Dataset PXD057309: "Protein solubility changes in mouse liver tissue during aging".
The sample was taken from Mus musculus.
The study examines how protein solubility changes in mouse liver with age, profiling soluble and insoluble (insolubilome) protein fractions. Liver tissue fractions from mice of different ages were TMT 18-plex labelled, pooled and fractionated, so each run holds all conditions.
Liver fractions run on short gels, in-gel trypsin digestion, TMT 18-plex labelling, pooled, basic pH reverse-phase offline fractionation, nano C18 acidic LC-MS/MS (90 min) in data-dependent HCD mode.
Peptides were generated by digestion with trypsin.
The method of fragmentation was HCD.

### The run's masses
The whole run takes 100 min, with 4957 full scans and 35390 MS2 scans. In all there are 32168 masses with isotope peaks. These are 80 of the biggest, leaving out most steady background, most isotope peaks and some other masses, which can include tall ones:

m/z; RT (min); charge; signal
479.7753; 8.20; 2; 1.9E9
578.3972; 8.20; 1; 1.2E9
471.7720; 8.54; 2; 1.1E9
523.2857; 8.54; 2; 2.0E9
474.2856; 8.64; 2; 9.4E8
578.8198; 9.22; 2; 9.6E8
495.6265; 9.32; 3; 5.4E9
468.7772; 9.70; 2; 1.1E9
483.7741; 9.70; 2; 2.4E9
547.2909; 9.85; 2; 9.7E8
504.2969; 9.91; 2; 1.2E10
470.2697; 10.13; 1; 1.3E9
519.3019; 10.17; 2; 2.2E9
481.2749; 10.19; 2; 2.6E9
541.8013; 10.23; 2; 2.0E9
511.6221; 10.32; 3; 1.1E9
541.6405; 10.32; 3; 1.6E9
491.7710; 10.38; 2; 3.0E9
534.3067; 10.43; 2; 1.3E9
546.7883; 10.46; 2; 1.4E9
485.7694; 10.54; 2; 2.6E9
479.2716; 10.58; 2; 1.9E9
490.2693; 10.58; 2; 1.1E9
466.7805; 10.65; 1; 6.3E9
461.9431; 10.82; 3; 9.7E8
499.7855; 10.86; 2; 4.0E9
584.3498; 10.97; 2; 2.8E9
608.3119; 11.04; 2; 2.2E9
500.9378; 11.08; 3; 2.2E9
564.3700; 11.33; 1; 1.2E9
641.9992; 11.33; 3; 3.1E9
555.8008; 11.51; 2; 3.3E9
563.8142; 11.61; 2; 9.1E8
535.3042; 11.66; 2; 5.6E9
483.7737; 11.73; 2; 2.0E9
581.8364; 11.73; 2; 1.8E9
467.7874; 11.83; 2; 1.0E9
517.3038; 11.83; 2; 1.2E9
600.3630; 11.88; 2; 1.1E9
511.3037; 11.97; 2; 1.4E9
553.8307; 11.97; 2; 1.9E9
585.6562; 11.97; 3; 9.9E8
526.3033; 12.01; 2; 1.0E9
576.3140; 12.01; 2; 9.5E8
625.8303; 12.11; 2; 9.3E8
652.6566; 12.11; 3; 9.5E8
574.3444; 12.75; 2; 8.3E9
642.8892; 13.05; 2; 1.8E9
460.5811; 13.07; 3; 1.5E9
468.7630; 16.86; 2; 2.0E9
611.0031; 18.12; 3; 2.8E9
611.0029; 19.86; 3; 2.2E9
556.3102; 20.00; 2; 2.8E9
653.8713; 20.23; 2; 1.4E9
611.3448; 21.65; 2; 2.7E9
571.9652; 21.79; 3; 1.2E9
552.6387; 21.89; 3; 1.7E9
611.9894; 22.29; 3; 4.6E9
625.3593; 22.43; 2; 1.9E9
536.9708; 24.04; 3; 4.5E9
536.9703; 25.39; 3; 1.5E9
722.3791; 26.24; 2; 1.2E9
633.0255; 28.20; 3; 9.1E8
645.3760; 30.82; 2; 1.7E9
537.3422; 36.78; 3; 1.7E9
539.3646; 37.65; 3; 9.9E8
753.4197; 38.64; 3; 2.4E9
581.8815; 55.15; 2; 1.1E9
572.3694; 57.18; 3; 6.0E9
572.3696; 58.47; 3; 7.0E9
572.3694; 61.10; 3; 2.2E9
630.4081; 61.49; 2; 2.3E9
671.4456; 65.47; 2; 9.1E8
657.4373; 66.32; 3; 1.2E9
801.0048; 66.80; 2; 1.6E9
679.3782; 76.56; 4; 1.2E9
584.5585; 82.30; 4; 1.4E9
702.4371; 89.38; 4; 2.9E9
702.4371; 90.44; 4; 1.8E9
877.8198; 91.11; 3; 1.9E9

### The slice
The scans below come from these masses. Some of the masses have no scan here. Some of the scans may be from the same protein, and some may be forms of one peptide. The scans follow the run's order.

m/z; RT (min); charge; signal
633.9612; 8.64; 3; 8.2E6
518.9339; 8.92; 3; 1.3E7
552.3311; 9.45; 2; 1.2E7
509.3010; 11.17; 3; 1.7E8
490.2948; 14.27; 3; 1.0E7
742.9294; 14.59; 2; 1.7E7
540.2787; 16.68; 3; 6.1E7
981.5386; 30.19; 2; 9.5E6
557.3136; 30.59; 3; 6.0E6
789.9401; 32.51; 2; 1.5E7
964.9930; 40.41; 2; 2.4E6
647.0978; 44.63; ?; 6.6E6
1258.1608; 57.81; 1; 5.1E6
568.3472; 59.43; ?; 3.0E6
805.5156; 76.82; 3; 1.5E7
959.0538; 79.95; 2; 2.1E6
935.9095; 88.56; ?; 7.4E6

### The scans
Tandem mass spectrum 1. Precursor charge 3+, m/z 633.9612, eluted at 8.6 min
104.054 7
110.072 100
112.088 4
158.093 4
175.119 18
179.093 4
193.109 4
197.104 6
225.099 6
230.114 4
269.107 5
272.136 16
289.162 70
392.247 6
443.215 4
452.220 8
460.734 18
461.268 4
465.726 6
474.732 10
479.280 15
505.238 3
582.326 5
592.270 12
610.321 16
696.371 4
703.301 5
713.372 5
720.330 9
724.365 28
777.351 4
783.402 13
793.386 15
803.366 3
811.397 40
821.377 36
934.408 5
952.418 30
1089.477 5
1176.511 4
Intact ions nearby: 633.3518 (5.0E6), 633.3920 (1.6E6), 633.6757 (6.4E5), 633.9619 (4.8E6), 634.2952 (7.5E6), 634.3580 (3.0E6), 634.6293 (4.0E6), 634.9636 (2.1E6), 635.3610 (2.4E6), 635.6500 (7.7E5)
Candidate: (tmtpro)-SSMNSHMTQSTDNR 99%
Source protein: CDKN2A-interacting protein (Cdkn2aip, Q8BI72)
Peak annotations:
104.054: immonium M
110.072: immonium H
112.088: immonium R-NH3
158.093: y1-NH3
175.119: y1
197.104: internal SH-CO
225.099: internal SH
230.114: internal TQ
269.107: internal HM
272.136: y2-NH3
289.162: y2
392.247: b1
461.268: b2-H2O
465.726: b6-H2O 2+
474.732: b6 2+
479.280: b2
505.238: y4
582.326: a3
592.270: y5
610.321: b3
696.371: a4
703.301: y6-NH3
720.330: y6
724.365: b4
783.402: a5
793.386: b5-H2O
803.366: y7-H2O
811.397: b5
821.377: y7
934.408: y8-H2O
952.418: y8
1089.477: y9
1176.511: y10

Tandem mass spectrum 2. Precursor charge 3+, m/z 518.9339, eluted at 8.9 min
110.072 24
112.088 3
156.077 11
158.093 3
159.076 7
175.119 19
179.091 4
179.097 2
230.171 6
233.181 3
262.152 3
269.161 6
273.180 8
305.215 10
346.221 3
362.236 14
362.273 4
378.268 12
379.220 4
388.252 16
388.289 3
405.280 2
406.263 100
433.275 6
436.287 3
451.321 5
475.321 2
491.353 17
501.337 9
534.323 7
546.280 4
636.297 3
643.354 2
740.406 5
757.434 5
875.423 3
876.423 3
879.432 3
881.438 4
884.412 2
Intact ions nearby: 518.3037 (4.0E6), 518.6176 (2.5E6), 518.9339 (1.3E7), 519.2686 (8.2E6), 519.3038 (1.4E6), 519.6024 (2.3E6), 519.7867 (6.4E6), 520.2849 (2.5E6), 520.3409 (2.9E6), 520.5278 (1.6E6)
Candidate: (tmtpro)-QHTTFSAESSR 75%; else other 25%
Source protein: Dedicator of cytokinesis protein 7 (Dock7, Q8R1A4), if the peptide is right
Peak annotations:
110.072: immonium H
112.088: immonium R-NH3
158.093: y1-NH3
175.119: y1
262.152: y2
305.215: intact tag
405.280: a1
433.275: b1
636.297: y6
884.412: y8

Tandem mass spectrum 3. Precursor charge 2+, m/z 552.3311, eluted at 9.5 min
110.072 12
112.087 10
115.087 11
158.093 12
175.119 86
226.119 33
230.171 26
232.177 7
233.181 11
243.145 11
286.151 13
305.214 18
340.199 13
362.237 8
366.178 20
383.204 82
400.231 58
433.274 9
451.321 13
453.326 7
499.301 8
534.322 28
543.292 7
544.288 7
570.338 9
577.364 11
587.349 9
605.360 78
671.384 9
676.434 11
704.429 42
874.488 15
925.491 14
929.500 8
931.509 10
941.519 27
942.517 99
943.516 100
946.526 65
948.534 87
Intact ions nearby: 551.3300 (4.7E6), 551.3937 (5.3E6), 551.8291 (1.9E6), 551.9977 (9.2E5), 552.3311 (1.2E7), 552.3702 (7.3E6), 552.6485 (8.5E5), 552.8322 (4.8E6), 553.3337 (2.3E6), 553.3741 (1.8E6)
Candidate: (tmtpro)-GATAVPQR 99%
Source protein: WW domain-binding protein 11 (Wbp11, Q923D5)
Peak annotations:
112.087: immonium R-NH3
158.093: y1-NH3
175.119: y1
226.119: internal PQ
286.151: y2-NH3
305.214: intact tag
362.237: b1
383.204: y3-NH3
400.231: y3
433.274: b2
499.301: y4
534.322: b3
570.338: y5
577.364: a4
587.349: b4-H2O
605.360: b4
671.384: y6
676.434: a5
704.429: b5

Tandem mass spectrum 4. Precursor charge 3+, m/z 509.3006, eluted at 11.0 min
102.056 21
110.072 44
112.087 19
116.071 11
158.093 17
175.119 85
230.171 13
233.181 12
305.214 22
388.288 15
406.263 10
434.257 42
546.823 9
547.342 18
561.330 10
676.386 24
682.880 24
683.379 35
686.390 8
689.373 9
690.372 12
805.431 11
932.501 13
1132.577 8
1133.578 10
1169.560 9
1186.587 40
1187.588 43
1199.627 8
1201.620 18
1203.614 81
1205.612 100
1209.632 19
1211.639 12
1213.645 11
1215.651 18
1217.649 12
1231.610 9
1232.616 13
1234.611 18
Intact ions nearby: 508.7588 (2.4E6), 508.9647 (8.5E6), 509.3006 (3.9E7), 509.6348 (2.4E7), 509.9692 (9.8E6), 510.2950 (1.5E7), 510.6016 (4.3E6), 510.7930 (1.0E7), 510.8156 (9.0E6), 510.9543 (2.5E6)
Candidate: (tmtpro)-ELEENK(tmtpro)R 75%; else (tmtpro)-ELEEK(tmtpro)NR 20%
Source protein: Microfibrillar-associated protein 1A (Mfap1a, C0HKD8), if the peptide is right
Peak annotations, assuming the first:
102.056: immonium E
112.087: immonium R-NH3
158.093: y1-NH3
175.119: y1
305.214: intact tag
406.263: a1
434.257: b1
546.823: y6 2+
547.342: b2
676.386: b3
805.431: b4

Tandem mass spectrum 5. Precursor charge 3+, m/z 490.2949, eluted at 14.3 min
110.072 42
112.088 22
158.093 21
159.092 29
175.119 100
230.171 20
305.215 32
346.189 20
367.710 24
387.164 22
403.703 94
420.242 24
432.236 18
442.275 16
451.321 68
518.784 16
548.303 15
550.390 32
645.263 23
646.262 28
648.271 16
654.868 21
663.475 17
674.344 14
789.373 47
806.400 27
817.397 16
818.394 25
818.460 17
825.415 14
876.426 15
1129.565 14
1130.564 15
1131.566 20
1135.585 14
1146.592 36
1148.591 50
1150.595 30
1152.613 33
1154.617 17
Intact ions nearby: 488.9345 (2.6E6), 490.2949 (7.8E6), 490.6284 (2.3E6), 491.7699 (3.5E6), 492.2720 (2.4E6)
Candidate: (tmtpro)-DRDDIVK(tmtpro) 99%
Source protein: Plasma membrane calcium-transporting ATPase 1 (Atp2b1, G5E829)
Peak annotations:
112.088: immonium R-NH3
305.215: intact tag
346.189: b3 2+
387.164: internal RDD
403.703: b4 2+
420.242: b1
451.321: y1
550.390: y2
663.475: y3
674.344: b3-NH3
789.373: b4-NH3
806.400: b4

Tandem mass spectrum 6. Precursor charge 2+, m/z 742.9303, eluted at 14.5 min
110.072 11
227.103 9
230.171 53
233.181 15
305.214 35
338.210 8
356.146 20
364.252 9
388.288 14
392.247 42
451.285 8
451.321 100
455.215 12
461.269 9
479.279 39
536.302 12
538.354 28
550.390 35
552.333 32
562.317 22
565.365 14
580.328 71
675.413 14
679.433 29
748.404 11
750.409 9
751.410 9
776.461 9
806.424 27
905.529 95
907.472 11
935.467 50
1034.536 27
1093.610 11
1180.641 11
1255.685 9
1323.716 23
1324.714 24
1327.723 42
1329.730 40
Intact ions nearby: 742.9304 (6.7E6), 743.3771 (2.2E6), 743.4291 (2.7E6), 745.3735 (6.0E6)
Candidate: (tmtpro)-SSTPEEVK(tmtpro) 99%
Source protein: Cofilin-1 (Cfl1, P18760)
Peak annotations:
227.103: internal PE
305.214: intact tag
356.146: internal PEE
364.252: a1
392.247: b1
451.285: a2
451.321: y1
455.215: internal PEEV
461.269: b2-H2O
479.279: b2
550.390: y2
552.333: a3
562.317: b3-H2O
580.328: b3
679.433: y3
806.424: b5
905.529: y5
907.472: a6
935.467: b6
1034.536: b7
1093.610: y7

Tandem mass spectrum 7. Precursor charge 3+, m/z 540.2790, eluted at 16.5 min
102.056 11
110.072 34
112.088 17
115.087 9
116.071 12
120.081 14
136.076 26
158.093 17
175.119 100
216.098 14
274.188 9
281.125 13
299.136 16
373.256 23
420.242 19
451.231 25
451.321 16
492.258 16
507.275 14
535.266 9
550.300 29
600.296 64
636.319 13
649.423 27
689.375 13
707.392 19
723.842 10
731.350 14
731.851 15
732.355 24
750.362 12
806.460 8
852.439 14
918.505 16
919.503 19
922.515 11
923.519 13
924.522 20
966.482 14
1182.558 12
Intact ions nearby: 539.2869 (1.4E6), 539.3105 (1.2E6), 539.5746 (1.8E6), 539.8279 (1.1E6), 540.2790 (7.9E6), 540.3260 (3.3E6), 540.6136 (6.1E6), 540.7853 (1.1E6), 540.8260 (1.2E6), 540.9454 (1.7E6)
Candidate: (tmtpro)-DSENYRVFER 99%
Source protein: Endoplasmic reticulum resident protein 44 (Erp44, Q9D1Q6)
Peak annotations:
102.056: immonium E
112.088: immonium R-NH3
120.081: immonium F
136.076: immonium Y
158.093: y1-NH3
175.119: y1
420.242: b1
451.231: y3
492.258: y7 2+
507.275: b2
535.266: b6 2+
550.300: y4
600.296: y9 2+
636.319: b3
689.375: y5-NH3
732.355: b4-H2O
750.362: b4
852.439: y6-NH3
966.482: y7-NH3
1182.558: y9-NH3

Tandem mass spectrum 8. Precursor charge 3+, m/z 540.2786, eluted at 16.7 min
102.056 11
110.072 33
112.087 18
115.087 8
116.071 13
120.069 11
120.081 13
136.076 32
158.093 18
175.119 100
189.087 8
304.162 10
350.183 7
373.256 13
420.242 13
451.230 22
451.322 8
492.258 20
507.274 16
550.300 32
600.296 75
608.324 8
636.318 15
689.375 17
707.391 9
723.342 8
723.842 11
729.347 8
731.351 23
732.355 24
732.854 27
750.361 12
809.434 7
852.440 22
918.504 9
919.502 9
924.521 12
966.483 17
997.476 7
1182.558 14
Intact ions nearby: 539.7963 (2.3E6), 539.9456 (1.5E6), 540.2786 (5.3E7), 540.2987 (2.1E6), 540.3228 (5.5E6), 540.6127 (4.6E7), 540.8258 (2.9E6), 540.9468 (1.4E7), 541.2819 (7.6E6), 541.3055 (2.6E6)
Same precursor as scan 7 and at about the same time. Shared peaks include that scan's b2, b3, b4, y1, y3, y4, y7 2+ and y9 2+.
Candidate: (tmtpro)-DSENYRVFER 99%
Source protein: Endoplasmic reticulum resident protein 44 (Erp44, Q9D1Q6)
Peak annotations:
102.056: immonium E
112.087: immonium R-NH3
120.081: immonium F
136.076: immonium Y
158.093: y1-NH3
175.119: y1
304.162: y2
420.242: b1
451.230: y3
492.258: y7 2+
507.274: b2
550.300: y4
600.296: y9 2+
608.324: a3
636.318: b3
689.375: y5-NH3
732.355: b4-H2O
750.361: b4
852.440: y6-NH3
966.483: y7-NH3
1182.558: y9-NH3

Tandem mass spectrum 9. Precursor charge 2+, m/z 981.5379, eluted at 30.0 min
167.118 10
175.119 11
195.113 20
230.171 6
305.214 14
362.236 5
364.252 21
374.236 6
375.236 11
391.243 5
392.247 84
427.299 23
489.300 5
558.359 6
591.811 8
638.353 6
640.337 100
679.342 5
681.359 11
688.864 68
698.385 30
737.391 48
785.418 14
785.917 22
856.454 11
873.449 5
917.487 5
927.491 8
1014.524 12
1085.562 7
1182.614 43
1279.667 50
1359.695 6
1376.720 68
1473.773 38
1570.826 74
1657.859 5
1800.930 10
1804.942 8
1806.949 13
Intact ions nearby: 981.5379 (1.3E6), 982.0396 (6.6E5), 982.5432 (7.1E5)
Candidate: (tmtpro)-SPPPPPASAASPPESLR 99%
Source protein: cGMP-inhibited 3',5'-cyclic phosphodiesterase 3B (Pde3b, Q61409)
Peak annotations:
167.118: internal PP-CO
175.119: y1
195.113: internal PP
305.214: intact tag
364.252: a1
375.236: y3
392.247: b1
489.300: b2
558.359: a3
591.811: y12 2+
640.337: y13 2+
681.359: y6-NH3
688.864: y14 2+
698.385: y6
737.391: y15 2+
785.418: y7
785.917: y16 2+
856.454: y8
927.491: y9
1014.524: y10
1085.562: y11
1182.614: y12
1279.667: y13
1359.695: y14-NH3
1376.720: y14
1473.773: y15
1570.826: y16

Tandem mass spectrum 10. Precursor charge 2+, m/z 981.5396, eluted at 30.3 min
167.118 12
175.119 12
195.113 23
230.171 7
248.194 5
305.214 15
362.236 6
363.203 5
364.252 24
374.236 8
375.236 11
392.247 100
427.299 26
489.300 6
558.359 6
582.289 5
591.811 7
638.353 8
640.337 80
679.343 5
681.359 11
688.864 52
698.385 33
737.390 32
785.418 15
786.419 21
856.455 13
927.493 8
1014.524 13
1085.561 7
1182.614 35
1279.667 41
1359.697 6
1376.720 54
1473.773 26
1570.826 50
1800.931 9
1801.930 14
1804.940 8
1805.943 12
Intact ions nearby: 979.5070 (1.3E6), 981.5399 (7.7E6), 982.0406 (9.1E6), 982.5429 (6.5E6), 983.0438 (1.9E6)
The same precursor as scan 9 and at about the same time. The peaks in common include scan 9's y12 2+, y13, y13 2+, y14, y14 2+, y15, y15 2+ and y16.
Candidate: (tmtpro)-SPPPPPASAASPPESLR 99%
Source protein: cGMP-inhibited 3',5'-cyclic phosphodiesterase 3B (Pde3b, Q61409)
Peak annotations:
167.118: internal PP-CO
175.119: y1
195.113: internal PP
305.214: intact tag
363.203: internal PPPA
364.252: a1
375.236: y3
392.247: b1
489.300: b2
558.359: a3
591.811: y12 2+
640.337: y13 2+
681.359: y6-NH3
688.864: y14 2+
698.385: y6
737.390: y15 2+
785.418: y7
856.455: y8
927.493: y9
1014.524: y10
1085.561: y11
1182.614: y12
1279.667: y13
1359.697: y14-NH3
1376.720: y14
1473.773: y15
1570.826: y16

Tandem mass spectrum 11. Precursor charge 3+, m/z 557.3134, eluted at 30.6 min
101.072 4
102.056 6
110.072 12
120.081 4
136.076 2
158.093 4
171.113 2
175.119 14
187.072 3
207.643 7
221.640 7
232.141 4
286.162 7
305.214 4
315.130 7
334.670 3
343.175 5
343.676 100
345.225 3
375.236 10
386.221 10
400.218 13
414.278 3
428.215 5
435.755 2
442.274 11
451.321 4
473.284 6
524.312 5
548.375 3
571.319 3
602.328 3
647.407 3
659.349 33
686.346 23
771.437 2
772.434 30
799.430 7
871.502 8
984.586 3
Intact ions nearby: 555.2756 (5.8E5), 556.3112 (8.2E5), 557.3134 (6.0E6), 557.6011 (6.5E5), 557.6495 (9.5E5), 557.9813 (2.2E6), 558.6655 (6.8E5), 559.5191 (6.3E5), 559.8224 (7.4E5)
Candidate: (tmtpro)-HEDLVLGEQIGR 99%
Source protein: Tyrosine-protein kinase Fes/Fps (Fes, P16879)
Peak annotations:
101.072: immonium Q
102.056: immonium E
110.072: immonium H
158.093: y1-NH3
171.113: internal LG
175.119: y1
187.072: internal GE
221.640: b1 2+
232.141: y2
286.162: b2 2+
305.214: intact tag
315.130: internal GEQ
334.670: b3-H2O 2+
343.676: b3 2+
345.225: y3
400.218: b4 2+
414.278: a1
428.215: internal LGEQ
442.274: b1
473.284: y4
571.319: b2
602.328: y5
659.349: y6
686.346: b3
771.437: a4
772.434: y7
799.430: b4
871.502: y8
984.586: y9

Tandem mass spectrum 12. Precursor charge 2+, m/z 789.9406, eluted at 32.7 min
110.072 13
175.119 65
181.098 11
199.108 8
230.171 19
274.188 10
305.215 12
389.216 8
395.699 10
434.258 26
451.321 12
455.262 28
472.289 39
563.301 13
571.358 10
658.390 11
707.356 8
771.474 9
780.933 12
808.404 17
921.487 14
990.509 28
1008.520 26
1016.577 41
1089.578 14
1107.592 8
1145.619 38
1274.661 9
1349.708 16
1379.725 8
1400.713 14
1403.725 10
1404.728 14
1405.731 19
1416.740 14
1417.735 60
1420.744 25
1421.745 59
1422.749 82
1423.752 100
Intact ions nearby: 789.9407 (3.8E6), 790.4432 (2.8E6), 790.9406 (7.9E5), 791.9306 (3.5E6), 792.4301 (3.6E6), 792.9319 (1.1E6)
Candidate: (tmtpro)-EEGSTLSVPTVR 99%
Source protein: Zinc phosphodiesterase ELAC protein 2 (Elac2, Q80Y81)
Peak annotations:
175.119: y1
181.098: internal PT-H2O
199.108: internal PT
274.188: y2
305.215: intact tag
434.258: b1
455.262: y4-NH3
472.289: y4
563.301: b2
571.358: y5
658.390: y6
707.356: b4
771.474: y7
780.933: prec-H2O 2+
808.404: b5
921.487: b6
990.509: b7-H2O
1008.520: b7
1016.577: y10
1089.578: b8-H2O
1107.592: b8
1145.619: y11

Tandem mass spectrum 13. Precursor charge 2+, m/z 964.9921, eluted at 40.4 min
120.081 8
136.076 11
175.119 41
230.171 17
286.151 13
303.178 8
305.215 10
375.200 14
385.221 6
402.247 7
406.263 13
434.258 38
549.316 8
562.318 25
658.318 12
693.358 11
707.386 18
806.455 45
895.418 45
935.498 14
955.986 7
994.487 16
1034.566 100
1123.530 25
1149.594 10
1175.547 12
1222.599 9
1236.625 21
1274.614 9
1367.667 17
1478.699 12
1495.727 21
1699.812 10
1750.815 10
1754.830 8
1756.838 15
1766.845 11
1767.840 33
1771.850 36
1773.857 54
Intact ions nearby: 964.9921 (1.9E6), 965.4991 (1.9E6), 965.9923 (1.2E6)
Candidate: (tmtpro)-EQMSDVEVGTFVQR 99%
Source protein: Enoyl-CoA hydratase domain-containing protein 2, mitochondrial (Echdc2, Q3TLP5)
Peak annotations:
120.081: immonium F
175.119: y1
286.151: y2-NH3
303.178: y2
305.215: intact tag
385.221: y3-NH3
402.247: y3
406.263: a1
434.258: b1
549.316: y4
562.318: b2
693.358: b3
707.386: y6
806.455: y7
895.418: b5
935.498: y8
955.986: prec-H2O 2+
994.487: b6
1034.566: y9
1123.530: b7
1149.594: y10
1222.599: b8
1236.625: y11
1367.667: y12
1478.699: y13-NH3
1495.727: y13

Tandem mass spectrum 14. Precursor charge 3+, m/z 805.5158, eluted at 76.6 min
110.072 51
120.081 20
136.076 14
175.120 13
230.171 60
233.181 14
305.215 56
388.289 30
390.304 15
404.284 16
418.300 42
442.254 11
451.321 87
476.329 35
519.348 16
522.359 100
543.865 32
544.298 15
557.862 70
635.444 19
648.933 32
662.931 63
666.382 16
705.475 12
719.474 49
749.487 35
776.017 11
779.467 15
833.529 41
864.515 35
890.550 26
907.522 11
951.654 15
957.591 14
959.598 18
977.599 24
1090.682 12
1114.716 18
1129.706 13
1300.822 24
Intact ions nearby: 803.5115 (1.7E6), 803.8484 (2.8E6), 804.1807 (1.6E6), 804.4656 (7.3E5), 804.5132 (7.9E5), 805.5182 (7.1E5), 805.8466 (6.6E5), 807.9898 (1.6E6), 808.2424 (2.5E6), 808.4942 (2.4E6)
Candidate: (tmtpro)-LTK(tmtpro)YPLLLDNIAK(tmtpro) 99%
Source protein: Rho guanine nucleotide exchange factor 12 (Arhgef12, Q8R4H2)
Peak annotations:
136.076: immonium Y
305.215: intact tag
390.304: a1
418.300: b1
451.321: y1
476.329: b3 2+
519.348: b2
522.359: y2
557.862: b4 2+
635.444: y3
662.931: b6 2+
666.382: internal PLLLDN
719.474: b7 2+
749.487: y4
776.017: b8 2+
833.529: b9 2+
864.515: y5
890.550: b10 2+
951.654: b3
959.598: y6-H2O
977.599: y6
1090.682: y7
1114.716: b4
1300.822: y9

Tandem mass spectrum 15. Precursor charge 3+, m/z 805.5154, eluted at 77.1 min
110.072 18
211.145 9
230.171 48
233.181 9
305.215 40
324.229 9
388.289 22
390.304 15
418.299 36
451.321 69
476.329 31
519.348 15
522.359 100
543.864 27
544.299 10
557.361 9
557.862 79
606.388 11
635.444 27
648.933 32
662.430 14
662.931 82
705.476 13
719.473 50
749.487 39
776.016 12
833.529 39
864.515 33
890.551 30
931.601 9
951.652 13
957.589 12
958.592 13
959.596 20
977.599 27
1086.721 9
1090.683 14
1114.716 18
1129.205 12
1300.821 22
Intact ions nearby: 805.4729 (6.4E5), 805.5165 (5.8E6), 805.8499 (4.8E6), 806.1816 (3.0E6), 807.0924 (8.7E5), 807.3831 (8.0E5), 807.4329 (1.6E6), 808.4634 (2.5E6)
Same precursor as scan 14 and at about the same time. The peaks in common include scan 14's y1, y2, y3, y4, y5, y6, y7 and y9.
Candidate: (tmtpro)-LTK(tmtpro)YPLLLDNIAK(tmtpro) 99%
Source protein: Rho guanine nucleotide exchange factor 12 (Arhgef12, Q8R4H2)
Peak annotations:
211.145: internal PL
305.215: intact tag
324.229: internal PLL
390.304: a1
418.299: b1
451.321: y1
476.329: b3 2+
519.348: b2
522.359: y2
557.862: b4 2+
606.388: b5 2+
635.444: y3
662.931: b6 2+
719.473: b7 2+
749.487: y4
776.016: b8 2+
833.529: b9 2+
864.515: y5
890.551: b10 2+
951.652: b3
959.596: y6-H2O
977.599: y6
1086.721: a4
1090.683: y7
1114.716: b4
1300.821: y9

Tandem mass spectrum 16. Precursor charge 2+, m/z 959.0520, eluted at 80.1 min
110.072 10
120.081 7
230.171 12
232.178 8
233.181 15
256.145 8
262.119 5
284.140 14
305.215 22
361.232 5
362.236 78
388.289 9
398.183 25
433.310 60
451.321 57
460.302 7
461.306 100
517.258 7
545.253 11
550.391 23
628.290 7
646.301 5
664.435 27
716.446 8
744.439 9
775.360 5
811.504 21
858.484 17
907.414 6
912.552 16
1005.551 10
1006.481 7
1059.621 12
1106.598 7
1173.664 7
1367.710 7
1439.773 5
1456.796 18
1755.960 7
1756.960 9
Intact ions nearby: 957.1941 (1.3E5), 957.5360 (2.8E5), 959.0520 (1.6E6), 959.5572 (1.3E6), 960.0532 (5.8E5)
Candidate: (tmtpro)-GVPWNFTFNVK(tmtpro) 99%
Source protein: Protein 4.1 (Epb41, P48193)
Peak annotations:
120.081: immonium F
256.145: internal PW-CO
262.119: internal NF
284.140: internal PW
305.215: intact tag
362.236: b1
398.183: internal PWN
433.310: a2
451.321: y1
461.306: b2
545.253: internal PWNF
550.391: y2
646.301: internal PWNFT
664.435: y3
716.446: a4
744.439: b4
811.504: y4
858.484: b5
912.552: y5
1005.551: b6
1059.621: y6
1106.598: b7
1173.664: y7
1367.710: b9
1439.773: y9-NH3
1456.796: y9

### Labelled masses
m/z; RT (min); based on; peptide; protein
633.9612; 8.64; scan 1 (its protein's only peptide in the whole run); (tmtpro)-SSMNSHMTQSTDNR; Cdkn2aip (rests on one peptide)
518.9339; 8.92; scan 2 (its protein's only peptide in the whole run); (tmtpro)-QHTTFSAESSR (uncertain); Dock7, if the peptide is right (rests on one peptide)
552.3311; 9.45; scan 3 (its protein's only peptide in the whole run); (tmtpro)-GATAVPQR; Wbp11 (rests on one peptide)
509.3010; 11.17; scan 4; (tmtpro)-ELEENK(tmtpro)R (uncertain); Mfap1a, if the peptide is right
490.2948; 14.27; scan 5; (tmtpro)-DRDDIVK(tmtpro); Atp2b1
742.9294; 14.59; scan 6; (tmtpro)-SSTPEEVK(tmtpro); Cfl1
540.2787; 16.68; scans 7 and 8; (tmtpro)-DSENYRVFER; Erp44
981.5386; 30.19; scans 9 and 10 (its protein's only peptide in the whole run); (tmtpro)-SPPPPPASAASPPESLR; Pde3b (rests on one peptide)
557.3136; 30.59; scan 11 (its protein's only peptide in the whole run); (tmtpro)-HEDLVLGEQIGR; Fes (rests on one peptide)
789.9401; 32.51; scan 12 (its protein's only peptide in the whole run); (tmtpro)-EEGSTLSVPTVR; Elac2 (rests on one peptide)
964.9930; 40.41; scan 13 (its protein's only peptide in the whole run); (tmtpro)-EQMSDVEVGTFVQR; Echdc2 (rests on one peptide)
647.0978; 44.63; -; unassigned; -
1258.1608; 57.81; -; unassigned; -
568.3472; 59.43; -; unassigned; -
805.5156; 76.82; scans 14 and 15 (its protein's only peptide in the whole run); (tmtpro)-LTK(tmtpro)YPLLLDNIAK(tmtpro); Arhgef12 (rests on one peptide)
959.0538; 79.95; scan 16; (tmtpro)-GVPWNFTFNVK(tmtpro); Epb41
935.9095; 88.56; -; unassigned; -